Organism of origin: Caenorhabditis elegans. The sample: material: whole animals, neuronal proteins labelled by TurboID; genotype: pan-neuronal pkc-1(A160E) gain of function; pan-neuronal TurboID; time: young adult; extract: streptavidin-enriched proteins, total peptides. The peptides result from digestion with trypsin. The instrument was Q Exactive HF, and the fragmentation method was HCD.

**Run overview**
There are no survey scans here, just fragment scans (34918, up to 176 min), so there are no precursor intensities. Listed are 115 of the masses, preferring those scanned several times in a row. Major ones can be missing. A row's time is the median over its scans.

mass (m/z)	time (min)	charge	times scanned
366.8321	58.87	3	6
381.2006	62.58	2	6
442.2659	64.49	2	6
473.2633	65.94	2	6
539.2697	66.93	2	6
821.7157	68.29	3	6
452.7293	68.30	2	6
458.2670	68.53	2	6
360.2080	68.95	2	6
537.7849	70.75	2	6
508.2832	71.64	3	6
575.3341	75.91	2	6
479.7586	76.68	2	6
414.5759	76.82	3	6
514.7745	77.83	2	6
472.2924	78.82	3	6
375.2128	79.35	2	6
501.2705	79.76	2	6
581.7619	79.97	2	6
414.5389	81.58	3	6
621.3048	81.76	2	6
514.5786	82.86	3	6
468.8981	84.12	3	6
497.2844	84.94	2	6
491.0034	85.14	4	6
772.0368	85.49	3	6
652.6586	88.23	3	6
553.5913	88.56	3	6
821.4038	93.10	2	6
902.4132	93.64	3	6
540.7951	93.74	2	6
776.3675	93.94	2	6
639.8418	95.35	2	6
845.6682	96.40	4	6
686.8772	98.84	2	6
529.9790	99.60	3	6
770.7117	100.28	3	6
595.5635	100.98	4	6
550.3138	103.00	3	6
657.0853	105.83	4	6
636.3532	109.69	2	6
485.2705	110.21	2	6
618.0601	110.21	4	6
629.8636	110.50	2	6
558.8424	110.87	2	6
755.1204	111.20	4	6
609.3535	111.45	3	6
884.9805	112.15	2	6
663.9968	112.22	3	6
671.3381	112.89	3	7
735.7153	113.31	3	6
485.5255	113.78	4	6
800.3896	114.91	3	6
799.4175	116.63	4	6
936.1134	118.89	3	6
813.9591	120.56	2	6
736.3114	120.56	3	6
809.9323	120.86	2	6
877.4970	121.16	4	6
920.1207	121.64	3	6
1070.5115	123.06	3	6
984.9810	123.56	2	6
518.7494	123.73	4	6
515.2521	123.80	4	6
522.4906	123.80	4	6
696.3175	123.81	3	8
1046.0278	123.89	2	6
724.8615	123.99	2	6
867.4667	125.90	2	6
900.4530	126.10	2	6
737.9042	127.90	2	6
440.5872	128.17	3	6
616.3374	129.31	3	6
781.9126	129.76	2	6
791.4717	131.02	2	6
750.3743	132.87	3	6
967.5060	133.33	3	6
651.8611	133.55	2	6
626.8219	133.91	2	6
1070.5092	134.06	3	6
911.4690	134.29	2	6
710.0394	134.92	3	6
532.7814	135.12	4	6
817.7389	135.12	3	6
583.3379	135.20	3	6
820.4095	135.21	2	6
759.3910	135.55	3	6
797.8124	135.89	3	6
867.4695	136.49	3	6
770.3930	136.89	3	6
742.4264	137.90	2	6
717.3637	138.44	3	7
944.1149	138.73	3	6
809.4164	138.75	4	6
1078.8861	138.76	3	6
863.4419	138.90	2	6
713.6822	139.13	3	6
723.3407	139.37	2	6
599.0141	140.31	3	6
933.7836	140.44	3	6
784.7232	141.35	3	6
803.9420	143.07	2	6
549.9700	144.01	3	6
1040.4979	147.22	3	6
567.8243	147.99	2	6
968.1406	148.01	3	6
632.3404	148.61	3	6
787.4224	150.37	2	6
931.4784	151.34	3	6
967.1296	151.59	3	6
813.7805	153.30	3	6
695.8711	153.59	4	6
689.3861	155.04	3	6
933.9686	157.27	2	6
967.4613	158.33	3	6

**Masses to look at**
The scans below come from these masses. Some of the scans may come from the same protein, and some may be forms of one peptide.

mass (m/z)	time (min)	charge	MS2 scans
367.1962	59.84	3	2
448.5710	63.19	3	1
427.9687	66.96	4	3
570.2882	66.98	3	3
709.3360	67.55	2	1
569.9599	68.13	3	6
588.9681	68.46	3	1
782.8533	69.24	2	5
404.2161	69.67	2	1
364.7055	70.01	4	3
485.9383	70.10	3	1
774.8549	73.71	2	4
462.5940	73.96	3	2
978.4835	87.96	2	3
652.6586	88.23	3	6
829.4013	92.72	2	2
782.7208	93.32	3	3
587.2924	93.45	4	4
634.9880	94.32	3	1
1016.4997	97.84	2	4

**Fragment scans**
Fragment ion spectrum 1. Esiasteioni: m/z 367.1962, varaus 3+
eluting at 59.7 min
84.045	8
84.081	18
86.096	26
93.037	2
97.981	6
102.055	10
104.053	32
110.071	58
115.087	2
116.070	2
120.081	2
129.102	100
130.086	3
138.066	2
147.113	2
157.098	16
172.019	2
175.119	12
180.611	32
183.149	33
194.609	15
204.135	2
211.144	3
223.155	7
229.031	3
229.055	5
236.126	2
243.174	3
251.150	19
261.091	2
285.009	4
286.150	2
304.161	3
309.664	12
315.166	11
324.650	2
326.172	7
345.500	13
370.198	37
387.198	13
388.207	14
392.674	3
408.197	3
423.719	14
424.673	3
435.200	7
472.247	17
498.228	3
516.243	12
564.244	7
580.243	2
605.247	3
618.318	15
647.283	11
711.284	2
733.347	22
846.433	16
Match: GVPLDEREGK (0.99)
From: Propionyl-CoA carboxylase alpha chain, mitochondrial (pcca-1, Q19842)
Fragment assignments:
84.045	8 <imm. E-H2O>
84.081	18 <imm. K-NH3>
86.096	26 <imm. L/I>
93.037	2 <n/a>
97.981	6 <n/a>
102.055	10 <imm. E>
104.053	32 <n/a>
110.071	58 <n/a>
115.087	2 <n/a>
116.070	2 <n/a>
120.081	2 <n/a>
129.102	100 <a2>
130.086	3 <y1-NH3>
138.066	2 <n/a>
147.113	2 <y1>
157.098	16 <b2>
172.019	2 <n/a>
175.119	12 <n/a>
180.611	32 <n/a>
183.149	33 <n/a>
194.609	15 <n/a>
204.135	2 <y2>
211.144	3 <n/a>
223.155	7 <n/a>
229.031	3 <n/a>
229.055	5 <n/a>
236.126	2 <n/a>
243.174	3 <n/a>
251.150	19 <n/a>
261.091	2 <n/a>
285.009	4 <n/a>
286.150	2 <n/a>
304.161	3 <n/a>
309.664	12 <y5++>
315.166	11 <y3-H2O>
324.650	2 <n/a>
326.172	7 <int. PLD>
345.500	13 <n/a>
370.198	37 <n/a>
387.198	13 <n/a>
388.207	14 <n/a>
392.674	3 <n/a>
408.197	3 <n/a>
423.719	14 <y7++>
424.673	3 <n/a>
435.200	7 <n/a>
472.247	17 <y8++>
498.228	3 <n/a>
516.243	12 <n/a>
564.244	7 <n/a>
580.243	2 <n/a>
605.247	3 <n/a>
618.318	15 <y5>
647.283	11 <n/a>
711.284	2 <n/a>
733.347	22 <y6>
846.433	16 <y7>

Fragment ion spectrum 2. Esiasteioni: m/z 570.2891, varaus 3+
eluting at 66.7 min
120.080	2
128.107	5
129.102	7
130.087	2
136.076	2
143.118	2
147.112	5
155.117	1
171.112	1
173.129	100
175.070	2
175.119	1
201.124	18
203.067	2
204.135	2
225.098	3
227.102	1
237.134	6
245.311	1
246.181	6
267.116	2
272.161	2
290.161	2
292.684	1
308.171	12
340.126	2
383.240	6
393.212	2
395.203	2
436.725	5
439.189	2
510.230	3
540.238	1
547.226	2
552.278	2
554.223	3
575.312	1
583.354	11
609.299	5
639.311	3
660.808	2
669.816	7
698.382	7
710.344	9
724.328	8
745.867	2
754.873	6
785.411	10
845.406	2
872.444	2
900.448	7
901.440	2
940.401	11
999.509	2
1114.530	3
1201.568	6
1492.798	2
Match: TVAVHSDVDSN[+0.9840]SLHVK (0.99)
From: Propionyl-CoA carboxylase alpha chain, mitochondrial (pcca-1, Q19842)
Fragment assignments:
120.080	2 <n/a>
128.107	5 <n/a>
129.102	7 <y1-H2O>
130.087	2 <y1-NH3>
136.076	2 <n/a>
143.118	2 <int. VA-CO>
147.112	5 <y1>
155.117	1 <n/a>
171.112	1 <int. VA>
173.129	100 <a2>
175.070	2 <int. SD-CO>
175.119	1 <n/a>
201.124	18 <b2>
203.067	2 <int. SD>
204.135	2 <n/a>
225.098	3 <int. HS>
227.102	1 <n/a>
237.134	6 <int. VH>
245.311	1 <n/a>
246.181	6 <y2>
267.116	2 <n/a>
272.161	2 <b3>
290.161	2 <n/a>
292.684	1 <n/a>
308.171	12 <int. AVH>
340.126	2 <int. HSD>
383.240	6 <y3>
393.212	2 <y7++>
395.203	2 <int. AVHS>
436.725	5 <n/a>
439.189	2 <n/a>
510.230	3 <n/a>
540.238	1 <n/a>
547.226	2 <n/a>
552.278	2 <n/a>
554.223	3 <n/a>
575.312	1 <n/a>
583.354	11 <y5>
609.299	5 <n/a>
639.311	3 <n/a>
660.808	2 <y12-H2O++>
669.816	7 <y12++>
698.382	7 <y6>
710.344	9 <b7>
724.328	8 <n/a>
745.867	2 <y14-H2O++>
754.873	6 <y14++>
785.411	10 <y7>
845.406	2 <n/a>
872.444	2 <n/a>
900.448	7 <y8>
901.440	2 <n/a>
940.401	11 <n/a>
999.509	2 <y9>
1114.530	3 <y10>
1201.568	6 <y11>
1492.798	2 <n/a>

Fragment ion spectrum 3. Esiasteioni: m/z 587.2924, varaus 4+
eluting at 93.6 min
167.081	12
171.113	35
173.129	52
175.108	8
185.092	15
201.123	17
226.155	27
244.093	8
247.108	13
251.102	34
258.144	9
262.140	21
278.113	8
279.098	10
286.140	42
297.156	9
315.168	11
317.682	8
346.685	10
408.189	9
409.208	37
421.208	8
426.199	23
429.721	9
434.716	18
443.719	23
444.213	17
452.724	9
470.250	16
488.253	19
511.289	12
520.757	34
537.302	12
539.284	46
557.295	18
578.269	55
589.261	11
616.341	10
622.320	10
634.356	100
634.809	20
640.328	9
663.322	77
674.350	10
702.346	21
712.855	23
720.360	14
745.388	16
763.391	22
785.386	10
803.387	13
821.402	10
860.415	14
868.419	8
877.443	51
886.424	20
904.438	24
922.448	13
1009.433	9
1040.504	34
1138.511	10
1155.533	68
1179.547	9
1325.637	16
Match: EGKEIYTTVGIDYNEPKFDK (0.99)
From: Propionyl-CoA carboxylase alpha chain, mitochondrial (pcca-1, Q19842)
Fragment assignments:
167.081	12 <n/a>
171.113	35 <int. GI>
173.129	52 <int. TV-CO>
175.108	8 <n/a>
185.092	15 <n/a>
201.123	17 <int. TV>
226.155	27 <int. PK>
244.093	8 <int. NE>
247.108	13 <n/a>
251.102	34 <int. DY-CO>
258.144	9 <int. KE>
262.140	21 <y2>
278.113	8 <int. YN>
279.098	10 <int. DY>
286.140	42 <int. GID>
297.156	9 <b3-H2O>
315.168	11 <b3>
317.682	8 <y5++>
346.685	10 <n/a>
408.189	9 <n/a>
409.208	37 <y3>
421.208	8 <n/a>
426.199	23 <b4-H2O>
429.721	9 <n/a>
434.716	18 <n/a>
443.719	23 <n/a>
444.213	17 <b4>
452.724	9 <b8-H2O++>
470.250	16 <n/a>
488.253	19 <int. PKFD>
511.289	12 <n/a>
520.757	34 <y8++>
537.302	12 <y4>
539.284	46 <b5-H2O>
557.295	18 <b5>
578.269	55 <y9++>
589.261	11 <n/a>
616.341	10 <y5-H2O>
622.320	10 <n/a>
634.356	100 <y5>
634.809	20 <y10++>
640.328	9 <n/a>
663.322	77 <y11++>
674.350	10 <n/a>
702.346	21 <b6-H2O>
712.855	23 <y12++>
720.360	14 <b6>
745.388	16 <y6-H2O>
763.391	22 <y6>
785.386	10 <n/a>
803.387	13 <b7-H2O>
821.402	10 <b7>
860.415	14 <y7-NH3>
868.419	8 <n/a>
877.443	51 <y7>
886.424	20 <y15-H2O++>
904.438	24 <b8-H2O>
922.448	13 <b8>
1009.433	9 <n/a>
1040.504	34 <y8>
1138.511	10 <y9-NH3>
1155.533	68 <y9>
1179.547	9 <n/a>
1325.637	16 <y11>

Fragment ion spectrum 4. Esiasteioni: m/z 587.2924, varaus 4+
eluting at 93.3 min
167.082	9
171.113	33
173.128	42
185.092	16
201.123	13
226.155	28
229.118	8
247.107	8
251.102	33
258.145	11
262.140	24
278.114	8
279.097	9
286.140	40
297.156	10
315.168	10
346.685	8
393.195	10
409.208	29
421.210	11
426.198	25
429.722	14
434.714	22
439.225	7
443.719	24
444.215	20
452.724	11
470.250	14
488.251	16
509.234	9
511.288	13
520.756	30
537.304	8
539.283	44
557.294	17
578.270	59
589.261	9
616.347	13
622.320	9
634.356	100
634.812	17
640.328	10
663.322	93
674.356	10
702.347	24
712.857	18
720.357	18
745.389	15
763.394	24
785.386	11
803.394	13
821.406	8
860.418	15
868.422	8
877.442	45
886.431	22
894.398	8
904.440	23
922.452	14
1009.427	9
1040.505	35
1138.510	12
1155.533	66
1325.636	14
Same precursor as scan 3 and at about the same time. Recurring here: scan 3's y8, y8++, y9, y9++, y10++, y11, y11++ and y12++.
Match: EGKEIYTTVGIDYNEPKFDK (0.99)
From: Propionyl-CoA carboxylase alpha chain, mitochondrial (pcca-1, Q19842)
Fragment assignments:
167.082	9 <n/a>
171.113	33 <int. GI>
173.128	42 <int. TV-CO>
185.092	16 <n/a>
201.123	13 <int. TV>
226.155	28 <int. PK>
229.118	8 <int. ID>
247.107	8 <n/a>
251.102	33 <int. DY-CO>
258.145	11 <int. KE>
262.140	24 <y2>
278.114	8 <int. YN>
279.097	9 <int. DY>
286.140	40 <int. GID>
297.156	10 <b3-H2O>
315.168	10 <b3>
346.685	8 <n/a>
393.195	10 <n/a>
409.208	29 <y3>
421.210	11 <n/a>
426.198	25 <b4-H2O>
429.722	14 <n/a>
434.714	22 <n/a>
439.225	7 <y7++>
443.719	24 <n/a>
444.215	20 <n/a>
452.724	11 <b8-H2O++>
470.250	14 <n/a>
488.251	16 <int. PKFD>
509.234	9 <n/a>
511.288	13 <n/a>
520.756	30 <y8++>
537.304	8 <y4>
539.283	44 <b5-H2O>
557.294	17 <b5>
578.270	59 <y9++>
589.261	9 <n/a>
616.347	13 <y5-H2O>
622.320	9 <n/a>
634.356	100 <y5>
634.812	17 <y10++>
640.328	10 <n/a>
663.322	93 <y11++>
674.356	10 <n/a>
702.347	24 <b6-H2O>
712.857	18 <y12++>
720.357	18 <b6>
745.389	15 <y6-H2O>
763.394	24 <y6>
785.386	11 <n/a>
803.394	13 <b7-H2O>
821.406	8 <b7>
860.418	15 <y7-NH3>
868.422	8 <n/a>
877.442	45 <y7>
886.431	22 <y15-H2O++>
894.398	8 <n/a>
904.440	23 <b8-H2O>
922.452	14 <b8>
1009.427	9 <n/a>
1040.505	35 <y8>
1138.510	12 <y9-NH3>
1155.533	66 <y9>
1325.636	14 <y11>

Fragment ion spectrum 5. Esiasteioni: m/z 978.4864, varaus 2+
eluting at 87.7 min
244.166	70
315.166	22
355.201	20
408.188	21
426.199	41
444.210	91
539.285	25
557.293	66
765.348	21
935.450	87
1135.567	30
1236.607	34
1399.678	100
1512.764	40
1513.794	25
Against scan 3, this peptide measures about 390.18 Da lighter. Recurring here: that scan's b3, b4 and b5. Shifted by that mass: scan 3's y5 to 244.166 (y2 here), y9 to 765.348 (y6 here), y11 to 935.450 (y8 here).
Match: EGKEIYTTVGIDYNEPK (0.99)
From: Propionyl-CoA carboxylase alpha chain, mitochondrial (pcca-1, Q19842)
Fragment assignments:
244.166	70 <y2>
315.166	22 <b3>
355.201	20 <y3-H2O>
408.188	21 <n/a>
426.199	41 <b4-H2O>
444.210	91 <b4>
539.285	25 <b5-H2O>
557.293	66 <b5>
765.348	21 <y6>
935.450	87 <y8>
1135.567	30 <y10>
1236.607	34 <y11>
1399.678	100 <y12>
1512.764	40 <y13>
1513.794	25 <n/a>

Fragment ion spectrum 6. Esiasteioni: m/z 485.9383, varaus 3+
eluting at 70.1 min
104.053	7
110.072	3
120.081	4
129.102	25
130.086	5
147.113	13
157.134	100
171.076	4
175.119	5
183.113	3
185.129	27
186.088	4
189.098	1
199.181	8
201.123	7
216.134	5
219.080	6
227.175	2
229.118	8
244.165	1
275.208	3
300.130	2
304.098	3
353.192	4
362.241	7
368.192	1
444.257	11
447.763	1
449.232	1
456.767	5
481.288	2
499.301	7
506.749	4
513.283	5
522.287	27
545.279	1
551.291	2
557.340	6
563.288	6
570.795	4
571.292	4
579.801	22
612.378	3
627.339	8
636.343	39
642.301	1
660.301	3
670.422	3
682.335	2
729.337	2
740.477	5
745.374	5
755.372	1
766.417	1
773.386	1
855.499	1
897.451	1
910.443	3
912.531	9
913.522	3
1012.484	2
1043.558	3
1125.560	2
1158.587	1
Match: AILDMGDKIHSKK (0.99)
From: Propionyl-CoA carboxylase alpha chain, mitochondrial (pcca-1, Q19842)
Fragment assignments:
104.053	7 <imm. M>
110.072	3 <imm. H>
120.081	4 <n/a>
129.102	25 <y1-H2O>
130.086	5 <y1-NH3>
147.113	13 <y1>
157.134	100 <a2>
171.076	4 <n/a>
175.119	5 <n/a>
183.113	3 <n/a>
185.129	27 <b2>
186.088	4 <n/a>
189.098	1 <n/a>
199.181	8 <int. IL-CO>
201.123	7 <int. LD-CO>
216.134	5 <int. SK>
219.080	6 <n/a>
227.175	2 <int. IL>
229.118	8 <int. LD>
244.165	1 <n/a>
275.208	3 <y2>
300.130	2 <n/a>
304.098	3 <int. DMG>
353.192	4 <int. HSK>
362.241	7 <y3>
368.192	1 <n/a>
444.257	11 <n/a>
447.763	1 <y8-H2O++>
449.232	1 <n/a>
456.767	5 <y8++>
481.288	2 <y4-H2O>
499.301	7 <y4>
506.749	4 <n/a>
513.283	5 <y9-H2O++>
522.287	27 <y9++>
545.279	1 <n/a>
551.291	2 <n/a>
557.340	6 <n/a>
563.288	6 <n/a>
570.795	4 <y10-H2O++>
571.292	4 <y10-NH3++>
579.801	22 <y10++>
612.378	3 <y5>
627.339	8 <y11-H2O++>
636.343	39 <y11++>
642.301	1 <n/a>
660.301	3 <n/a>
670.422	3 <n/a>
682.335	2 <n/a>
729.337	2 <n/a>
740.477	5 <y6>
745.374	5 <n/a>
755.372	1 <n/a>
766.417	1 <n/a>
773.386	1 <n/a>
855.499	1 <y7>
897.451	1 <n/a>
910.443	3 <n/a>
912.531	9 <y8>
913.522	3 <n/a>
1012.484	2 <n/a>
1043.558	3 <y9>
1125.560	2 <n/a>
1158.587	1 <y10>
Probable co-eluting peptide: GGGQIIPTAR (2+), giving y1 175.119, b4 300.130, y4 444.257, y5 557.340, y6 670.422

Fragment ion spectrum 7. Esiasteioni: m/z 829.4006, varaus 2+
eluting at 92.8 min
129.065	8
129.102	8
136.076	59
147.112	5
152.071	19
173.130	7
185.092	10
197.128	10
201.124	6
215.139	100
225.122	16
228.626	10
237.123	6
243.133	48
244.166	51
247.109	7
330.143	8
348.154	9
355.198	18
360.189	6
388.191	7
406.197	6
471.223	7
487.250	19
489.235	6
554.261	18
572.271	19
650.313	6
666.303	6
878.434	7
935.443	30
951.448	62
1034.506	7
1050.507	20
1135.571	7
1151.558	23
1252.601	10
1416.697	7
Match: no reliable match

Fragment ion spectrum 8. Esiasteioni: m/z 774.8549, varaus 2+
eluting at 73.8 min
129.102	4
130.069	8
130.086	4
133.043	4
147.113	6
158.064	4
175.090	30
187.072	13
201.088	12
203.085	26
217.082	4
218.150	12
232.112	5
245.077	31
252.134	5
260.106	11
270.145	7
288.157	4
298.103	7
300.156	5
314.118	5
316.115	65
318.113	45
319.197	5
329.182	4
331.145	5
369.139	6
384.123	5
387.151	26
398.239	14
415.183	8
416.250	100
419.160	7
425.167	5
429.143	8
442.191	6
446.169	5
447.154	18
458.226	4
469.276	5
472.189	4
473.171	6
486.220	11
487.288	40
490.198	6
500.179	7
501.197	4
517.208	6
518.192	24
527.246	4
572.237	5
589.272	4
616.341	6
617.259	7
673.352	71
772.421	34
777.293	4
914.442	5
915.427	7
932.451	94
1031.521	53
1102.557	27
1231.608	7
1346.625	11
Match: MADEAVC[+57.0215]VGEAPTAK (0.99)
From: Propionyl-CoA carboxylase alpha chain, mitochondrial (pcca-1, Q19842)
Fragment assignments:
129.102	4 <y1-H2O>
130.069	8 <n/a>
130.086	4 <y1-NH3>
133.043	4 <imm. C(cam)>
147.113	6 <y1>
158.064	4 <n/a>
175.090	30 <a2>
187.072	13 <int. AD>
201.088	12 <int. EA>
203.085	26 <b2>
217.082	4 <int. DE-CO>
218.150	12 <y2>
232.112	5 <int. VC[+57.0215]-CO>
245.077	31 <int. DE>
252.134	5 <int. APT-H2O>
260.106	11 <int. VC[+57.0215]>
270.145	7 <int. APT>
288.157	4 <n/a>
298.103	7 <int. ADE-H2O>
300.156	5 <int. EAV>
314.118	5 <n/a>
316.115	65 <int. ADE>
318.113	45 <b3>
319.197	5 <y3>
329.182	4 <n/a>
331.145	5 <int. AVC[+57.0215]>
369.139	6 <n/a>
384.123	5 <n/a>
387.151	26 <int. ADEA>
398.239	14 <y4-H2O>
415.183	8 <int. DEAV>
416.250	100 <y4>
419.160	7 <a4>
425.167	5 <n/a>
429.143	8 <b4-H2O>
442.191	6 <n/a>
446.169	5 <int. C[+57.0215]VGE>
447.154	18 <b4>
458.226	4 <n/a>
469.276	5 <y5-H2O>
472.189	4 <n/a>
473.171	6 <n/a>
486.220	11 <n/a>
487.288	40 <y5>
490.198	6 <a5>
500.179	7 <b5-H2O>
501.197	4 <n/a>
517.208	6 <n/a>
518.192	24 <b5>
527.246	4 <n/a>
572.237	5 <n/a>
589.272	4 <n/a>
616.341	6 <n/a>
617.259	7 <b6>
673.352	71 <y7>
772.421	34 <y8>
777.293	4 <b7>
914.442	5 <y9-H2O>
915.427	7 <y9-NH3>
932.451	94 <y9>
1031.521	53 <y10>
1102.557	27 <y11>
1231.608	7 <y12>
1346.625	11 <y13>

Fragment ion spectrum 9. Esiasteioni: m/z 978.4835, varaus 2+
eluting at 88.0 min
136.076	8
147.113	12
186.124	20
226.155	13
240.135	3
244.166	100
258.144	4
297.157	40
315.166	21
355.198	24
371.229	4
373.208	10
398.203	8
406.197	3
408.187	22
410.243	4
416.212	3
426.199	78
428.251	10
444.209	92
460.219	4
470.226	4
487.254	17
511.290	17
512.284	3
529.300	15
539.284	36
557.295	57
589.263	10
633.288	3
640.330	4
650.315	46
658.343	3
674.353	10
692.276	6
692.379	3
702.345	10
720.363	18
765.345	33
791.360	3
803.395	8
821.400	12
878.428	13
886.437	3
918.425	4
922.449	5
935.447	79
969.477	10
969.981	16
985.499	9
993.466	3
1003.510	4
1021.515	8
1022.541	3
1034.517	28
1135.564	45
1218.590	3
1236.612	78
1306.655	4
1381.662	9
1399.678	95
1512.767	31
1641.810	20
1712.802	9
Same precursor as scan 5 and at about the same time. Recurring here: scan 5's b5, y2, y6, y8, y10, y11, y12 and y13.
Match: EGKEIYTTVGIDYNEPK (0.99)
From: Propionyl-CoA carboxylase alpha chain, mitochondrial (pcca-1, Q19842)
Fragment assignments:
136.076	8 <imm. Y>
147.113	12 <y1>
186.124	20 <int. GK>
226.155	13 <y2-H2O>
240.135	3 <int. KE-H2O>
244.166	100 <y2>
258.144	4 <int. KE>
297.157	40 <b3-H2O>
315.166	21 <b3>
355.198	24 <y3-H2O>
371.229	4 <int. KEI>
373.208	10 <y3>
398.203	8 <n/a>
406.197	3 <int. EIY>
408.187	22 <n/a>
410.243	4 <n/a>
416.212	3 <a4>
426.199	78 <b4-H2O>
428.251	10 <int. GKEI>
444.209	92 <b4>
460.219	4 <n/a>
470.226	4 <y4-NH3>
487.254	17 <y4>
511.290	17 <n/a>
512.284	3 <n/a>
529.300	15 <a5>
539.284	36 <b5-H2O>
557.295	57 <b5>
589.263	10 <n/a>
633.288	3 <y5-NH3>
640.330	4 <n/a>
650.315	46 <y5>
658.343	3 <n/a>
674.353	10 <n/a>
692.276	6 <n/a>
692.379	3 <n/a>
702.345	10 <b6-H2O>
720.363	18 <b6>
765.345	33 <y6>
791.360	3 <n/a>
803.395	8 <b7-H2O>
821.400	12 <b7>
878.428	13 <y7>
886.437	3 <n/a>
918.425	4 <y8-NH3>
922.449	5 <b8>
935.447	79 <y8>
969.477	10 <precursor-H2O++>
969.981	16 <precursor-H2O++ isotope>
985.499	9 <n/a>
993.466	3 <n/a>
1003.510	4 <b9-H2O>
1021.515	8 <b9>
1022.541	3 <n/a>
1034.517	28 <y9>
1135.564	45 <y10>
1218.590	3 <n/a>
1236.612	78 <y11>
1306.655	4 <b12>
1381.662	9 <y12-H2O>
1399.678	95 <y12>
1512.767	31 <y13>
1641.810	20 <y14>
1712.802	9 <b15>

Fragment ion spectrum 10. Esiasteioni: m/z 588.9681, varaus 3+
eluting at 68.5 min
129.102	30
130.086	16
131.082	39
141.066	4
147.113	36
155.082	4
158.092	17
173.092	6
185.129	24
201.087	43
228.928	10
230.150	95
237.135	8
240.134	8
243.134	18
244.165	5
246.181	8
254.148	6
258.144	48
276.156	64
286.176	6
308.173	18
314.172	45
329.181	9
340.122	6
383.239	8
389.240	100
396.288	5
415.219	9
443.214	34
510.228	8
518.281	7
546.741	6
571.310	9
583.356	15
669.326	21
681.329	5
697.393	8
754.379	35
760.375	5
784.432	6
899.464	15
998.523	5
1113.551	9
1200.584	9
Compared with scan 2, the neutral mass is about 56.04 Da heavier. The peaks in common include that scan's y1, y2, y3 and y5.
Match: [+57.0215]-TVAVHSDVDSNSLHVK (0.70)
From: Propionyl-CoA carboxylase alpha chain, mitochondrial (pcca-1, Q19842), if the peptide is right
Fragment assignments:
129.102	30 <y1-H2O>
130.086	16 <y1-NH3>
131.082	39 <a1>
141.066	4 <n/a>
147.113	36 <y1>
155.082	4 <n/a>
158.092	17 <n/a>
173.092	6 <n/a>
185.129	24 <n/a>
201.087	43 <n/a>
228.928	10 <n/a>
230.150	95 <a2>
237.135	8 <int. VH>
240.134	8 <b2-H2O>
243.134	18 <n/a>
244.165	5 <n/a>
246.181	8 <y2>
254.148	6 <n/a>
258.144	48 <b2>
276.156	64 <n/a>
286.176	6 <n/a>
308.173	18 <int. AVH>
314.172	45 <n/a>
329.181	9 <b3>
340.122	6 <int. HSD>
383.239	8 <y3>
389.240	100 <n/a>
396.288	5 <n/a>
415.219	9 <n/a>
443.214	34 <n/a>
510.228	8 <n/a>
518.281	7 <n/a>
546.741	6 <n/a>
571.310	9 <n/a>
583.356	15 <y5>
669.326	21 <y12++>
681.329	5 <n/a>
697.393	8 <y6>
754.379	35 <y14++>
760.375	5 <n/a>
784.432	6 <y7>
899.464	15 <y8>
998.523	5 <y9>
1113.551	9 <y10>
1200.584	9 <y11>

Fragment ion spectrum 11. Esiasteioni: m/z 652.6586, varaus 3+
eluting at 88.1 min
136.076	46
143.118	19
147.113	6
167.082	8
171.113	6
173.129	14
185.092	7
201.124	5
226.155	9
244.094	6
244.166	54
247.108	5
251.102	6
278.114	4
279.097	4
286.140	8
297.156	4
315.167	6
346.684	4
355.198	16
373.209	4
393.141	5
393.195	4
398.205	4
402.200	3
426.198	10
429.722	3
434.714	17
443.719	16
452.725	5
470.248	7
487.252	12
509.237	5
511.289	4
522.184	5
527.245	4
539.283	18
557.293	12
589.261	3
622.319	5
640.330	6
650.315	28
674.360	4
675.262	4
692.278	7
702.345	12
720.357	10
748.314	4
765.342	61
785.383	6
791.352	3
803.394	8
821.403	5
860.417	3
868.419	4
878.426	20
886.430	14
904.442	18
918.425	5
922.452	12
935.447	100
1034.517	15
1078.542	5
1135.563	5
The same neutral mass as scan 9, at another charge and at about the same time. The peaks in common include scan 9's y3, y4, y5, y6, y7, y8, y9 and y10.
Match: EGKEIYTTVGIDYNEPK (0.99)
From: Propionyl-CoA carboxylase alpha chain, mitochondrial (pcca-1, Q19842)
Fragment assignments:
136.076	46 <imm. Y>
143.118	19 <int. GI-CO>
147.113	6 <y1>
167.082	8 <n/a>
171.113	6 <int. GI>
173.129	14 <int. TV-CO>
185.092	7 <n/a>
201.124	5 <int. TV>
226.155	9 <y2-H2O>
244.094	6 <int. NE>
244.166	54 <y2>
247.108	5 <n/a>
251.102	6 <int. DY-CO>
278.114	4 <int. YN>
279.097	4 <int. DY>
286.140	8 <int. GID>
297.156	4 <b3-H2O>
315.167	6 <b3>
346.684	4 <n/a>
355.198	16 <y3-H2O>
373.209	4 <y3>
393.141	5 <int. DYN>
393.195	4 <n/a>
398.205	4 <n/a>
402.200	3 <b7-H2O++>
426.198	10 <b4-H2O>
429.722	3 <n/a>
434.714	17 <n/a>
443.719	16 <n/a>
452.725	5 <b8-H2O++>
470.248	7 <n/a>
487.252	12 <y4>
509.237	5 <n/a>
511.289	4 <n/a>
522.184	5 <int. DYNE>
527.245	4 <n/a>
539.283	18 <b5-H2O>
557.293	12 <b5>
589.261	3 <n/a>
622.319	5 <n/a>
640.330	6 <n/a>
650.315	28 <y5>
674.360	4 <n/a>
675.262	4 <n/a>
692.278	7 <n/a>
702.345	12 <b6-H2O>
720.357	10 <b6>
748.314	4 <y6-NH3>
765.342	61 <y6>
785.383	6 <n/a>
791.352	3 <n/a>
803.394	8 <b7-H2O>
821.403	5 <b7>
860.417	3 <y7-H2O>
868.419	4 <n/a>
878.426	20 <y7>
886.430	14 <n/a>
904.442	18 <b8-H2O>
918.425	5 <y8-NH3>
922.452	12 <b8>
935.447	100 <y8>
1034.517	15 <y9>
1078.542	5 <b10>
1135.563	5 <y10>

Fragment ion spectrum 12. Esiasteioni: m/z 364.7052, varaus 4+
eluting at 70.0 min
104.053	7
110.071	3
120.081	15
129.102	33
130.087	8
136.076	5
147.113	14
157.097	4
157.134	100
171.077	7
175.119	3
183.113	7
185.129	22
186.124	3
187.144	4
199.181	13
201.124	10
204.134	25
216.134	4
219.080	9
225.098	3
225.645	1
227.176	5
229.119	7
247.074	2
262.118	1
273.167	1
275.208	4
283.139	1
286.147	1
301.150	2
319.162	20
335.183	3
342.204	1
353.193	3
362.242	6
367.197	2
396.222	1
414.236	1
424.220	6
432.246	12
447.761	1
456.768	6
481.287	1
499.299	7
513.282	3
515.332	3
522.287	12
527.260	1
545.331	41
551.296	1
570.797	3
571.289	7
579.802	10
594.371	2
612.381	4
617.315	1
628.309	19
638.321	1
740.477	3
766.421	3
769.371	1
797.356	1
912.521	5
The same neutral mass as scan 6, at another charge and at about the same time. Shared peaks include scan 6's y3, y4, y5, y6, y8, y8++, y9++ and y10++.
Match: AILDMGDKIHSKK (0.99)
From: Propionyl-CoA carboxylase alpha chain, mitochondrial (pcca-1, Q19842)
Fragment assignments:
104.053	7 <imm. M>
110.071	3 <imm. H>
120.081	15 <n/a>
129.102	33 <y1-H2O>
130.087	8 <y1-NH3>
136.076	5 <n/a>
147.113	14 <y1>
157.097	4 <n/a>
157.134	100 <a2>
171.077	7 <n/a>
175.119	3 <n/a>
183.113	7 <n/a>
185.129	22 <b2>
186.124	3 <n/a>
187.144	4 <n/a>
199.181	13 <int. IL-CO>
201.124	10 <int. LD-CO>
204.134	25 <n/a>
216.134	4 <int. SK>
219.080	9 <int. DM-CO>
225.098	3 <int. HS>
225.645	1 <n/a>
227.176	5 <int. IL>
229.119	7 <int. LD>
247.074	2 <int. DM>
262.118	1 <n/a>
273.167	1 <n/a>
275.208	4 <y2>
283.139	1 <n/a>
286.147	1 <n/a>
301.150	2 <int. GDK>
319.162	20 <n/a>
335.183	3 <int. HSK-H2O>
342.204	1 <int. ILD>
353.193	3 <int. HSK>
362.242	6 <y3>
367.197	2 <n/a>
396.222	1 <n/a>
414.236	1 <int. GDKI>
424.220	6 <n/a>
432.246	12 <n/a>
447.761	1 <y8-H2O++>
456.768	6 <y8++>
481.287	1 <y4-H2O>
499.299	7 <y4>
513.282	3 <y9-H2O++>
515.332	3 <n/a>
522.287	12 <y9++>
527.260	1 <n/a>
545.331	41 <n/a>
551.296	1 <n/a>
570.797	3 <y10-H2O++>
571.289	7 <y10-NH3++>
579.802	10 <y10++>
594.371	2 <y5-H2O>
612.381	4 <y5>
617.315	1 <n/a>
628.309	19 <n/a>
638.321	1 <n/a>
740.477	3 <y6>
766.421	3 <n/a>
769.371	1 <n/a>
797.356	1 <n/a>
912.521	5 <y8>

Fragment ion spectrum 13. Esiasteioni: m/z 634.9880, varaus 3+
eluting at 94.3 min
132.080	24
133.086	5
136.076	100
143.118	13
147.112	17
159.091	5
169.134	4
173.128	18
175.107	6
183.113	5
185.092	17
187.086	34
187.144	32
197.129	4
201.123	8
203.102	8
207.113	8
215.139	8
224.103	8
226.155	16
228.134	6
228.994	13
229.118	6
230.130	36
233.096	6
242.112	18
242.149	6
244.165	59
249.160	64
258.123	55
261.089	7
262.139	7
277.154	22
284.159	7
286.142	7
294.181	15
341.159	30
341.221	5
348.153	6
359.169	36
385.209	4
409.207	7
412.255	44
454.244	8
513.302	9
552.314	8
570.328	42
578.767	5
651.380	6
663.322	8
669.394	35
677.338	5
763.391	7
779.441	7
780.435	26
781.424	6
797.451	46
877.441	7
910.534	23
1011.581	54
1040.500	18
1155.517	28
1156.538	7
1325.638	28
Compared with scan 3, the neutral mass is about 443.20 Da lighter. Shared peaks include that scan's y2, y3, y6, y7, y8, y9, y11 and y11++. Moved by the same mass: scan 3's b6 to 277.154 (b2 here).
Match: IYTTVGIDYNEPKFDK (0.99)
From: Propionyl-CoA carboxylase alpha chain, mitochondrial (pcca-1, Q19842)
Fragment assignments:
132.080	24 <n/a>
133.086	5 <n/a>
136.076	100 <imm. Y>
143.118	13 <n/a>
147.112	17 <y1>
159.091	5 <n/a>
169.134	4 <n/a>
173.128	18 <n/a>
175.107	6 <n/a>
183.113	5 <n/a>
185.092	17 <n/a>
187.086	34 <n/a>
187.144	32 <n/a>
197.129	4 <n/a>
201.123	8 <n/a>
203.102	8 <n/a>
207.113	8 <n/a>
215.139	8 <n/a>
224.103	8 <n/a>
226.155	16 <n/a>
228.134	6 <n/a>
228.994	13 <n/a>
229.118	6 <n/a>
230.130	36 <n/a>
233.096	6 <n/a>
242.112	18 <n/a>
242.149	6 <n/a>
244.165	59 <n/a>
249.160	64 <a2>
258.123	55 <n/a>
261.089	7 <n/a>
262.139	7 <y2>
277.154	22 <b2>
284.159	7 <n/a>
286.142	7 <n/a>
294.181	15 <n/a>
341.159	30 <n/a>
341.221	5 <n/a>
348.153	6 <n/a>
359.169	36 <n/a>
385.209	4 <int. VGID>
409.207	7 <y3>
412.255	44 <n/a>
454.244	8 <n/a>
513.302	9 <n/a>
552.314	8 <n/a>
570.328	42 <n/a>
578.767	5 <n/a>
651.380	6 <n/a>
663.322	8 <y11++>
669.394	35 <n/a>
677.338	5 <n/a>
763.391	7 <y6>
779.441	7 <n/a>
780.435	26 <n/a>
781.424	6 <n/a>
797.451	46 <n/a>
877.441	7 <y7>
910.534	23 <n/a>
1011.581	54 <n/a>
1040.500	18 <y8>
1155.517	28 <y9>
1156.538	7 <n/a>
1325.638	28 <y11>

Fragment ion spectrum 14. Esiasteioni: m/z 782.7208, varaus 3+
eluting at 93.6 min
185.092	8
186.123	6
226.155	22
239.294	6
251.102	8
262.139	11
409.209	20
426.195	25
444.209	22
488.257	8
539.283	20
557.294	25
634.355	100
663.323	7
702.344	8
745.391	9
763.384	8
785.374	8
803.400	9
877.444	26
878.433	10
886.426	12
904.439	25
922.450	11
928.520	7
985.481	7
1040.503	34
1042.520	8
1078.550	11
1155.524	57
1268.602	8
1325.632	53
The same neutral mass as scan 3, in a different charge state and at about the same time. The peaks in common include that scan's y3, y5, y6, y7, y8, y9, y11 and y11++.
Match: EGKEIYTTVGIDYNEPKFDK (0.99)
From: Propionyl-CoA carboxylase alpha chain, mitochondrial (pcca-1, Q19842)
Fragment assignments:
185.092	8 <n/a>
186.123	6 <int. GK>
226.155	22 <int. PK>
239.294	6 <n/a>
251.102	8 <n/a>
262.139	11 <y2>
409.209	20 <y3>
426.195	25 <b4-H2O>
444.209	22 <b4>
488.257	8 <n/a>
539.283	20 <b5-H2O>
557.294	25 <b5>
634.355	100 <y5>
663.323	7 <y11++>
702.344	8 <b6-H2O>
745.391	9 <y6-H2O>
763.384	8 <y6>
785.374	8 <n/a>
803.400	9 <b7-H2O>
877.444	26 <y7>
878.433	10 <n/a>
886.426	12 <y15-H2O++>
904.439	25 <b8-H2O>
922.450	11 <b8>
928.520	7 <n/a>
985.481	7 <n/a>
1040.503	34 <y8>
1042.520	8 <n/a>
1078.550	11 <b10>
1155.524	57 <y9>
1268.602	8 <y10>
1325.632	53 <y11>

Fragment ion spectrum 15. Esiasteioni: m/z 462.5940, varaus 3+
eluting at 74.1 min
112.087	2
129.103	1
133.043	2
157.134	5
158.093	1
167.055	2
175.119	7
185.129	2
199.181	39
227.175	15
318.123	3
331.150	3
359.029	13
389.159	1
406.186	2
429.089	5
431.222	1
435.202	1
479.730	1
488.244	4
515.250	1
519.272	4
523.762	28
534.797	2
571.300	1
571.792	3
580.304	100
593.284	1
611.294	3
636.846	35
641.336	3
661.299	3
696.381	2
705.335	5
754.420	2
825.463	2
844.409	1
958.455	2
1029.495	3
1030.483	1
Match: ILIANRGEIAC[+57.0215]R (0.99)
From: Propionyl-CoA carboxylase alpha chain, mitochondrial (pcca-1, Q19842)
Fragment assignments:
112.087	2 <imm. R-NH3>
129.103	1 <n/a>
133.043	2 <imm. C(cam)>
157.134	5 <int. IA-CO>
158.093	1 <y1-NH3>
167.055	2 <n/a>
175.119	7 <y1>
185.129	2 <int. IA>
199.181	39 <a2>
227.175	15 <b2>
318.123	3 <y2-NH3>
331.150	3 <n/a>
359.029	13 <n/a>
389.159	1 <y3-NH3>
406.186	2 <y3>
429.089	5 <n/a>
431.222	1 <y7++>
435.202	1 <n/a>
479.730	1 <y8-NH3++>
488.244	4 <y8++>
515.250	1 <y9-NH3++>
519.272	4 <y4>
523.762	28 <y9++>
534.797	2 <n/a>
571.300	1 <y10-H2O++>
571.792	3 <y10-NH3++>
580.304	100 <y10++>
593.284	1 <n/a>
611.294	3 <n/a>
636.846	35 <y11++>
641.336	3 <n/a>
661.299	3 <n/a>
696.381	2 <n/a>
705.335	5 <y6>
754.420	2 <n/a>
825.463	2 <n/a>
844.409	1 <y7-NH3>
958.455	2 <y8-NH3>
1029.495	3 <y9-NH3>
1030.483	1 <n/a>

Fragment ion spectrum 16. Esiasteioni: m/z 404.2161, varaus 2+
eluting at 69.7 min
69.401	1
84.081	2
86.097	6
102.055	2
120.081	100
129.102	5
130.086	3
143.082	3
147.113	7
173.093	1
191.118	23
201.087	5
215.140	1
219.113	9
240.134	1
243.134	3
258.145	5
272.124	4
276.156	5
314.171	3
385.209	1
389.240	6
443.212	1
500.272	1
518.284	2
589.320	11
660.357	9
Match: FAAELEK (0.99)
From: Propionyl-CoA carboxylase alpha chain, mitochondrial (pcca-1, Q19842)
Fragment assignments:
69.401	1 <n/a>
84.081	2 <imm. K-NH3>
86.097	6 <imm. L/I>
102.055	2 <imm. E>
120.081	100 <imm. F>
129.102	5 <y1-H2O>
130.086	3 <y1-NH3>
143.082	3 <int. AA>
147.113	7 <y1>
173.093	1 <int. AE-CO>
191.118	23 <a2>
201.087	5 <int. AE>
215.140	1 <int. EL-CO>
219.113	9 <b2>
240.134	1 <n/a>
243.134	3 <int. EL>
258.145	5 <y2-H2O>
272.124	4 <int. AAE>
276.156	5 <y2>
314.171	3 <int. AEL>
385.209	1 <int. AAEL>
389.240	6 <y3>
443.212	1 <int. AELE>
500.272	1 <y4-H2O>
518.284	2 <y4>
589.320	11 <y5>
660.357	9 <y6>

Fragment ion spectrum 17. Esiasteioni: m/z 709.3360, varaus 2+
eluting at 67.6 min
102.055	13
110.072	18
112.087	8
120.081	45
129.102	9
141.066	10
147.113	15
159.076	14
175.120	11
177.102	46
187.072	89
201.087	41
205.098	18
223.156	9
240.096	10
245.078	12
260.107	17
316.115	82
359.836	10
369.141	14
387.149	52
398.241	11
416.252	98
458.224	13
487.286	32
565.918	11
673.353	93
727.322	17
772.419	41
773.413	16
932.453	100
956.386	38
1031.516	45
Against scan 8, this peptide measures about 131.04 Da lighter. Shared peaks include scan 8's y1, y4, y5, y7, y8, y9 and y10. Moved by the same mass: that scan's b3 to 187.072 (b2 here), b4 to 316.115 (b3 here), b5 to 387.149 (b4 here).
Match: ADEAVC[+57.0215]VGEAPTAK (0.99)
From: Propionyl-CoA carboxylase alpha chain, mitochondrial (pcca-1, Q19842)
Fragment assignments:
102.055	13 <imm. E>
110.072	18 <n/a>
112.087	8 <n/a>
120.081	45 <n/a>
129.102	9 <y1-H2O>
141.066	10 <n/a>
147.113	15 <y1>
159.076	14 <a2>
175.120	11 <n/a>
177.102	46 <n/a>
187.072	89 <b2>
201.087	41 <int. EA>
205.098	18 <n/a>
223.156	9 <n/a>
240.096	10 <n/a>
245.078	12 <int. DE>
260.107	17 <int. VC[+57.0215]>
316.115	82 <b3>
359.836	10 <n/a>
369.141	14 <b4-H2O>
387.149	52 <b4>
398.241	11 <y4-H2O>
416.252	98 <y4>
458.224	13 <n/a>
487.286	32 <y5>
565.918	11 <n/a>
673.353	93 <y7>
727.322	17 <n/a>
772.419	41 <y8>
773.413	16 <n/a>
932.453	100 <y9>
956.386	38 <n/a>
1031.516	45 <y10>

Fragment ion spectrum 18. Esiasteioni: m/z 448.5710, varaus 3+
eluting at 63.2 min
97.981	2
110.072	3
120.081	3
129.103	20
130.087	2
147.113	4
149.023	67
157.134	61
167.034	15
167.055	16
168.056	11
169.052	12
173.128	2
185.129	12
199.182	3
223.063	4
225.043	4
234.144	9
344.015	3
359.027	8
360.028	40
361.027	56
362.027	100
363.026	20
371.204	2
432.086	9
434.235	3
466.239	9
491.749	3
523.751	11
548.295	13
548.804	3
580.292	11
Against scan 12, this peptide measures about 112.10 Da lighter. Shared peaks include that scan's b2 and y1. Moved by the same mass, divided by the ion's charge: scan 12's y9++ to 466.239 (y8++ here), y10++ to 523.751 (y9++ here).
Match: AILDM[+15.9949]GDKIHSK (0.99)
From: Propionyl-CoA carboxylase alpha chain, mitochondrial (pcca-1, Q19842)
Fragment assignments:
97.981	2 <n/a>
110.072	3 <imm. H>
120.081	3 <n/a>
129.103	20 <y1-H2O>
130.087	2 <y1-NH3>
147.113	4 <y1>
149.023	67 <n/a>
157.134	61 <a2>
167.034	15 <n/a>
167.055	16 <n/a>
168.056	11 <n/a>
169.052	12 <n/a>
173.128	2 <n/a>
185.129	12 <b2>
199.182	3 <n/a>
223.063	4 <n/a>
225.043	4 <n/a>
234.144	9 <y2>
344.015	3 <n/a>
359.027	8 <n/a>
360.028	40 <n/a>
361.027	56 <n/a>
362.027	100 <n/a>
363.026	20 <n/a>
371.204	2 <y3>
432.086	9 <n/a>
434.235	3 <y8-CH4SO++>
466.239	9 <y8++>
491.749	3 <y9-CH4SO++>
523.751	11 <y9++>
548.295	13 <y10-CH4SO++>
548.804	3 <n/a>
580.292	11 <y10++>

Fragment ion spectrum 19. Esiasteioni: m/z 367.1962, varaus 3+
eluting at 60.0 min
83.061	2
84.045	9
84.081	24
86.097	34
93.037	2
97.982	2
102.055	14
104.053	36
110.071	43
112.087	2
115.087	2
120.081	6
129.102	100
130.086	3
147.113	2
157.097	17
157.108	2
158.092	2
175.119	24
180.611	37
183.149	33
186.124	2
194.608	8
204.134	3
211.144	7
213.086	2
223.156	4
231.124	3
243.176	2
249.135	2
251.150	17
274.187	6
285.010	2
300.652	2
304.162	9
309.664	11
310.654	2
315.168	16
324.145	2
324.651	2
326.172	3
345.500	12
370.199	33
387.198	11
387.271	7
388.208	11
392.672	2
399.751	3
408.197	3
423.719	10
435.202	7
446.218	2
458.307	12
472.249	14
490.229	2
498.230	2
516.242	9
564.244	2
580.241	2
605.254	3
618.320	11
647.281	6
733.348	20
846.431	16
Same precursor as scan 1 and at about the same time. The peaks in common include scan 1's y1, y2, y5, y5++, y6, y7, y7++ and y8++.
Match: GVPLDEREGK (0.99)
From: Propionyl-CoA carboxylase alpha chain, mitochondrial (pcca-1, Q19842)
Fragment assignments:
83.061	2 <n/a>
84.045	9 <imm. E-H2O>
84.081	24 <imm. K-NH3>
86.097	34 <imm. L/I>
93.037	2 <n/a>
97.982	2 <n/a>
102.055	14 <imm. E>
104.053	36 <n/a>
110.071	43 <n/a>
112.087	2 <imm. R-NH3>
115.087	2 <n/a>
120.081	6 <n/a>
129.102	100 <a2>
130.086	3 <y1-NH3>
147.113	2 <y1>
157.097	17 <b2>
157.108	2 <n/a>
158.092	2 <n/a>
175.119	24 <n/a>
180.611	37 <n/a>
183.149	33 <n/a>
186.124	2 <y2-H2O>
194.608	8 <n/a>
204.134	3 <y2>
211.144	7 <n/a>
213.086	2 <n/a>
223.156	4 <n/a>
231.124	3 <n/a>
243.176	2 <n/a>
249.135	2 <n/a>
251.150	17 <n/a>
274.187	6 <n/a>
285.010	2 <n/a>
300.652	2 <n/a>
304.162	9 <n/a>
309.664	11 <y5++>
310.654	2 <n/a>
315.168	16 <y3-H2O>
324.145	2 <n/a>
324.651	2 <n/a>
326.172	3 <int. PLD>
345.500	12 <n/a>
370.199	33 <n/a>
387.198	11 <n/a>
387.271	7 <n/a>
388.208	11 <n/a>
392.672	2 <n/a>
399.751	3 <n/a>
408.197	3 <n/a>
423.719	10 <y7++>
435.202	7 <n/a>
446.218	2 <n/a>
458.307	12 <n/a>
472.249	14 <y8++>
490.229	2 <n/a>
498.230	2 <n/a>
516.242	9 <n/a>
564.244	2 <n/a>
580.241	2 <n/a>
605.254	3 <n/a>
618.320	11 <y5>
647.281	6 <n/a>
733.348	20 <y6>
846.431	16 <y7>

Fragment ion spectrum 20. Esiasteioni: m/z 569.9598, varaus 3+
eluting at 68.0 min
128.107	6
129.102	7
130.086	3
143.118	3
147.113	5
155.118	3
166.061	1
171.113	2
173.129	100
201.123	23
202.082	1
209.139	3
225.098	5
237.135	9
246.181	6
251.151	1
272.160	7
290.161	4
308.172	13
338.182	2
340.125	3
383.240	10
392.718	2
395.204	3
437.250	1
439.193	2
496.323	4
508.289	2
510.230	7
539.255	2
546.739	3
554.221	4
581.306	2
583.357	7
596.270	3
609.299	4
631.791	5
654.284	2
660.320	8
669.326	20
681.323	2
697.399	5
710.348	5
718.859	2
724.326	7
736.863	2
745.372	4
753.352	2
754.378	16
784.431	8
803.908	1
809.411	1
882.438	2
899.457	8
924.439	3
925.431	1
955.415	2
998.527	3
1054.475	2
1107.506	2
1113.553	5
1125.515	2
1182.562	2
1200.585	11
Compared with scan 2, the neutral mass is about 0.99 Da lighter. Shared peaks include scan 2's b2, b3, b7, y1, y2, y3 and y5. Shifted by that mass, divided by the ion's charge: scan 2's y6 to 697.399, y7 to 784.431, y7++ to 392.718, y8 to 899.457, y9 to 998.527.
Match: TVAVHSDVDSNSLHVK (0.99)
From: Propionyl-CoA carboxylase alpha chain, mitochondrial (pcca-1, Q19842)
Fragment assignments:
128.107	6 <n/a>
129.102	7 <y1-H2O>
130.086	3 <y1-NH3>
143.118	3 <int. VA-CO>
147.113	5 <y1>
155.118	3 <n/a>
166.061	1 <n/a>
171.113	2 <int. VA>
173.129	100 <a2>
201.123	23 <b2>
202.082	1 <int. SN>
209.139	3 <int. VH-CO>
225.098	5 <int. HS>
237.135	9 <int. VH>
246.181	6 <y2>
251.151	1 <int. LH>
272.160	7 <b3>
290.161	4 <n/a>
308.172	13 <int. AVH>
338.182	2 <int. SLH>
340.125	3 <int. HSD>
383.240	10 <y3>
392.718	2 <y7++>
395.204	3 <int. AVHS>
437.250	1 <int. SLHV>
439.193	2 <int. VHSD>
496.323	4 <y4>
508.289	2 <b5>
510.230	7 <n/a>
539.255	2 <n/a>
546.739	3 <n/a>
554.221	4 <n/a>
581.306	2 <n/a>
583.357	7 <y5>
596.270	3 <n/a>
609.299	4 <n/a>
631.791	5 <n/a>
654.284	2 <n/a>
660.320	8 <y12-H2O++>
669.326	20 <y12++>
681.323	2 <n/a>
697.399	5 <y6>
710.348	5 <b7>
718.859	2 <y13++>
724.326	7 <n/a>
736.863	2 <n/a>
745.372	4 <y14-H2O++>
753.352	2 <n/a>
754.378	16 <y14++>
784.431	8 <y7>
803.908	1 <y15++>
809.411	1 <b8>
882.438	2 <y8-NH3>
899.457	8 <y8>
924.439	3 <b9>
925.431	1 <n/a>
955.415	2 <n/a>
998.527	3 <y9>
1054.475	2 <n/a>
1107.506	2 <b11-H2O>
1113.553	5 <y10>
1125.515	2 <b11>
1182.562	2 <n/a>
1200.585	11 <y11>

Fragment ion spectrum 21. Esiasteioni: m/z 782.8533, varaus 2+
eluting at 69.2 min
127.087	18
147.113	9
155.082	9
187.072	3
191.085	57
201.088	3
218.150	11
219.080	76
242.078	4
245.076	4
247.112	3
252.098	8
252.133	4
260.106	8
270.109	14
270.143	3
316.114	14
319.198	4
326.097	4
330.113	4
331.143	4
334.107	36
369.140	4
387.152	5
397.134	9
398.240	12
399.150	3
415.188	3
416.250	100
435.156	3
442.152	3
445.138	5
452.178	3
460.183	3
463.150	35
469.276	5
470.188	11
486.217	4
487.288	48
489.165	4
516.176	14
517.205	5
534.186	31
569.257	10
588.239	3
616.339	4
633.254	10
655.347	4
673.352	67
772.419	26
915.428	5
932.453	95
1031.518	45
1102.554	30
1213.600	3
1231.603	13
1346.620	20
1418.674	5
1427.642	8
Against scan 8, the neutral mass is about 16.00 Da heavier. The peaks in common include that scan's y5, y7, y8, y9, y10, y11, y12 and y13. Shifted by that mass: scan 8's b2 to 219.080, b3 to 334.107, b4 to 463.150, b5 to 534.186, b6 to 633.254.
Match: M[+15.9949]ADEAVC[+57.0215]VGEAPTAK (0.99)
From: Propionyl-CoA carboxylase alpha chain, mitochondrial (pcca-1, Q19842)
Fragment assignments:
127.087	18 <n/a>
147.113	9 <y1>
155.082	9 <b2-CH4SO>
187.072	3 <int. AD>
191.085	57 <a2>
201.088	3 <int. EA>
218.150	11 <y2>
219.080	76 <b2>
242.078	4 <n/a>
245.076	4 <int. DE>
247.112	3 <n/a>
252.098	8 <n/a>
252.133	4 <int. APT-H2O>
260.106	8 <int. VC[+57.0215]>
270.109	14 <b3-CH4SO>
270.143	3 <int. APT>
316.114	14 <int. ADE>
319.198	4 <y3>
326.097	4 <n/a>
330.113	4 <n/a>
331.143	4 <int. AVC[+57.0215]>
334.107	36 <b3>
369.140	4 <n/a>
387.152	5 <int. ADEA>
397.134	9 <n/a>
398.240	12 <y4-H2O>
399.150	3 <b4-CH4SO>
415.188	3 <n/a>
416.250	100 <y4>
435.156	3 <a4>
442.152	3 <n/a>
445.138	5 <b4-H2O>
452.178	3 <n/a>
460.183	3 <int. EAVC[+57.0215]>
463.150	35 <b4>
469.276	5 <y5-H2O>
470.188	11 <b5-CH4SO>
486.217	4 <n/a>
487.288	48 <y5>
489.165	4 <n/a>
516.176	14 <b5-H2O>
517.205	5 <n/a>
534.186	31 <b5>
569.257	10 <b6-CH4SO>
588.239	3 <n/a>
616.339	4 <n/a>
633.254	10 <b6>
655.347	4 <y7-H2O>
673.352	67 <y7>
772.419	26 <y8>
915.428	5 <y9-NH3>
932.453	95 <y9>
1031.518	45 <y10>
1102.554	30 <y11>
1213.600	3 <y12-H2O>
1231.603	13 <y12>
1346.620	20 <y13>
1418.674	5 <n/a>
1427.642	8 <n/a>

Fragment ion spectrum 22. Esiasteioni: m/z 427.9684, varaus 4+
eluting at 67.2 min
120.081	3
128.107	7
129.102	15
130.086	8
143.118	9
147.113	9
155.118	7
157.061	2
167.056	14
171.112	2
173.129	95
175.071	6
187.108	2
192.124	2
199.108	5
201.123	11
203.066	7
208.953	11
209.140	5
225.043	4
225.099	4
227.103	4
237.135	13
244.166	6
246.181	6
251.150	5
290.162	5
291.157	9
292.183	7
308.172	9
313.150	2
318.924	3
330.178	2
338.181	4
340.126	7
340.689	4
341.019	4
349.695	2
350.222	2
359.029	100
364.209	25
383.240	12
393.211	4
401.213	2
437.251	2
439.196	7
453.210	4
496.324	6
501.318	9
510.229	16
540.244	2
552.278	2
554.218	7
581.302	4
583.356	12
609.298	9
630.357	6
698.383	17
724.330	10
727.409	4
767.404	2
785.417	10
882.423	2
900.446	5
The same neutral mass as scan 2, at another charge. Recurring here: that scan's y1, y2, y3, y5, y6, y7, y7++ and y8.
Match: TVAVHSDVDSN[+0.9840]SLHVK (0.99)
From: Propionyl-CoA carboxylase alpha chain, mitochondrial (pcca-1, Q19842)
Fragment assignments:
120.081	3 <n/a>
128.107	7 <n/a>
129.102	15 <y1-H2O>
130.086	8 <y1-NH3>
143.118	9 <n/a>
147.113	9 <y1>
155.118	7 <n/a>
157.061	2 <n/a>
167.056	14 <n/a>
171.112	2 <n/a>
173.129	95 <a2>
175.071	6 <n/a>
187.108	2 <n/a>
192.124	2 <y3++>
199.108	5 <n/a>
201.123	11 <b2>
203.066	7 <n/a>
208.953	11 <n/a>
209.140	5 <n/a>
225.043	4 <n/a>
225.099	4 <n/a>
227.103	4 <n/a>
237.135	13 <n/a>
244.166	6 <a3>
246.181	6 <y2>
251.150	5 <n/a>
290.162	5 <n/a>
291.157	9 <n/a>
292.183	7 <y5++>
308.172	9 <int. AVH>
313.150	2 <n/a>
318.924	3 <n/a>
330.178	2 <n/a>
338.181	4 <int. SLH>
340.126	7 <int. HSD>
340.689	4 <y6-H2O++>
341.019	4 <n/a>
349.695	2 <y6++>
350.222	2 <n/a>
359.029	100 <n/a>
364.209	25 <n/a>
383.240	12 <y3>
393.211	4 <y7++>
401.213	2 <n/a>
437.251	2 <int. SLHV>
439.196	7 <int. VHSD>
453.210	4 <int. N[+0.9840]SLH>
496.324	6 <y4>
501.318	9 <n/a>
510.229	16 <n/a>
540.244	2 <n/a>
552.278	2 <n/a>
554.218	7 <n/a>
581.302	4 <n/a>
583.356	12 <y5>
609.298	9 <n/a>
630.357	6 <n/a>
698.383	17 <y6>
724.330	10 <n/a>
727.409	4 <n/a>
767.404	2 <y7-H2O>
785.417	10 <y7>
882.423	2 <n/a>
900.446	5 <y8>

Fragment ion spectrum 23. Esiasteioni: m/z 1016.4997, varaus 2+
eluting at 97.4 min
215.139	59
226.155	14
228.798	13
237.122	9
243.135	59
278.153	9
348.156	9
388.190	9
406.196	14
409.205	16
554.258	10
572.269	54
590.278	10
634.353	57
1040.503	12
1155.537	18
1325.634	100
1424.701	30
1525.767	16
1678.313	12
Against scan 13, this peptide measures about 129.04 Da heavier. The peaks in common include that scan's y3, y8 and y11. Moved by the same mass: that scan's b2 to 406.196 (b3 here).
Match: EIYTTVGIDYNEPKFDK (0.99)
From: Propionyl-CoA carboxylase alpha chain, mitochondrial (pcca-1, Q19842)
Fragment assignments:
215.139	59 <a2>
226.155	14 <int. PK>
228.798	13 <n/a>
237.122	9 <n/a>
243.135	59 <b2>
278.153	9 <n/a>
348.156	9 <n/a>
388.190	9 <b3-H2O>
406.196	14 <b3>
409.205	16 <y3>
554.258	10 <n/a>
572.269	54 <n/a>
590.278	10 <b5-H2O>
634.353	57 <y5>
1040.503	12 <y8>
1155.537	18 <n/a>
1325.634	100 <y11>
1424.701	30 <y12>
1525.767	16 <n/a>
1678.313	12 <n/a>

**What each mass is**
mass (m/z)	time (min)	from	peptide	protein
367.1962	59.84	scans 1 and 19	GVPLDEREGK	pcca-1
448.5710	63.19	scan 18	AILDM[+15.9949]GDKIHSK	pcca-1
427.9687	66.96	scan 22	TVAVHSDVDSN[+0.9840]SLHVK	pcca-1
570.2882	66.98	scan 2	TVAVHSDVDSN[+0.9840]SLHVK	pcca-1
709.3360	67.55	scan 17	ADEAVC[+57.0215]VGEAPTAK	pcca-1
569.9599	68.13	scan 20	TVAVHSDVDSNSLHVK	pcca-1
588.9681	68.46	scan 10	[+57.0215]-TVAVHSDVDSNSLHVK (uncertain)	pcca-1, if the peptide is right
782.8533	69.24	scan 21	M[+15.9949]ADEAVC[+57.0215]VGEAPTAK	pcca-1
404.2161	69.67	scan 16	FAAELEK	pcca-1
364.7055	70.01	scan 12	AILDMGDKIHSKK	pcca-1
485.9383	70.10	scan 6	AILDMGDKIHSKK	pcca-1
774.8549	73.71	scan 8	MADEAVC[+57.0215]VGEAPTAK	pcca-1
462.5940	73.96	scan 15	ILIANRGEIAC[+57.0215]R	pcca-1
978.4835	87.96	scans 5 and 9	EGKEIYTTVGIDYNEPK	pcca-1
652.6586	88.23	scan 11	EGKEIYTTVGIDYNEPK	pcca-1
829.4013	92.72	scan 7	unassigned	-
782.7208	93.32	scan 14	EGKEIYTTVGIDYNEPKFDK	pcca-1
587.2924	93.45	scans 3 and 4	EGKEIYTTVGIDYNEPKFDK	pcca-1
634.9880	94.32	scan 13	IYTTVGIDYNEPKFDK	pcca-1
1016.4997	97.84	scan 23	EIYTTVGIDYNEPKFDK	pcca-1

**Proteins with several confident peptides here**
- Scans 1, 2, 3, 4, 5, 6, 8, 9, 11, 12, 13, 14, 15, 16, 17, 18, 19, 20, 21, 22 and 23: 12 peptides of Propionyl-CoA carboxylase alpha chain, mitochondrial (pcca-1, Q19842). These scans cover residues 25-63, 75-105, 138-144 and 156-168 of its 724 residues. Scan 10 may belong here too.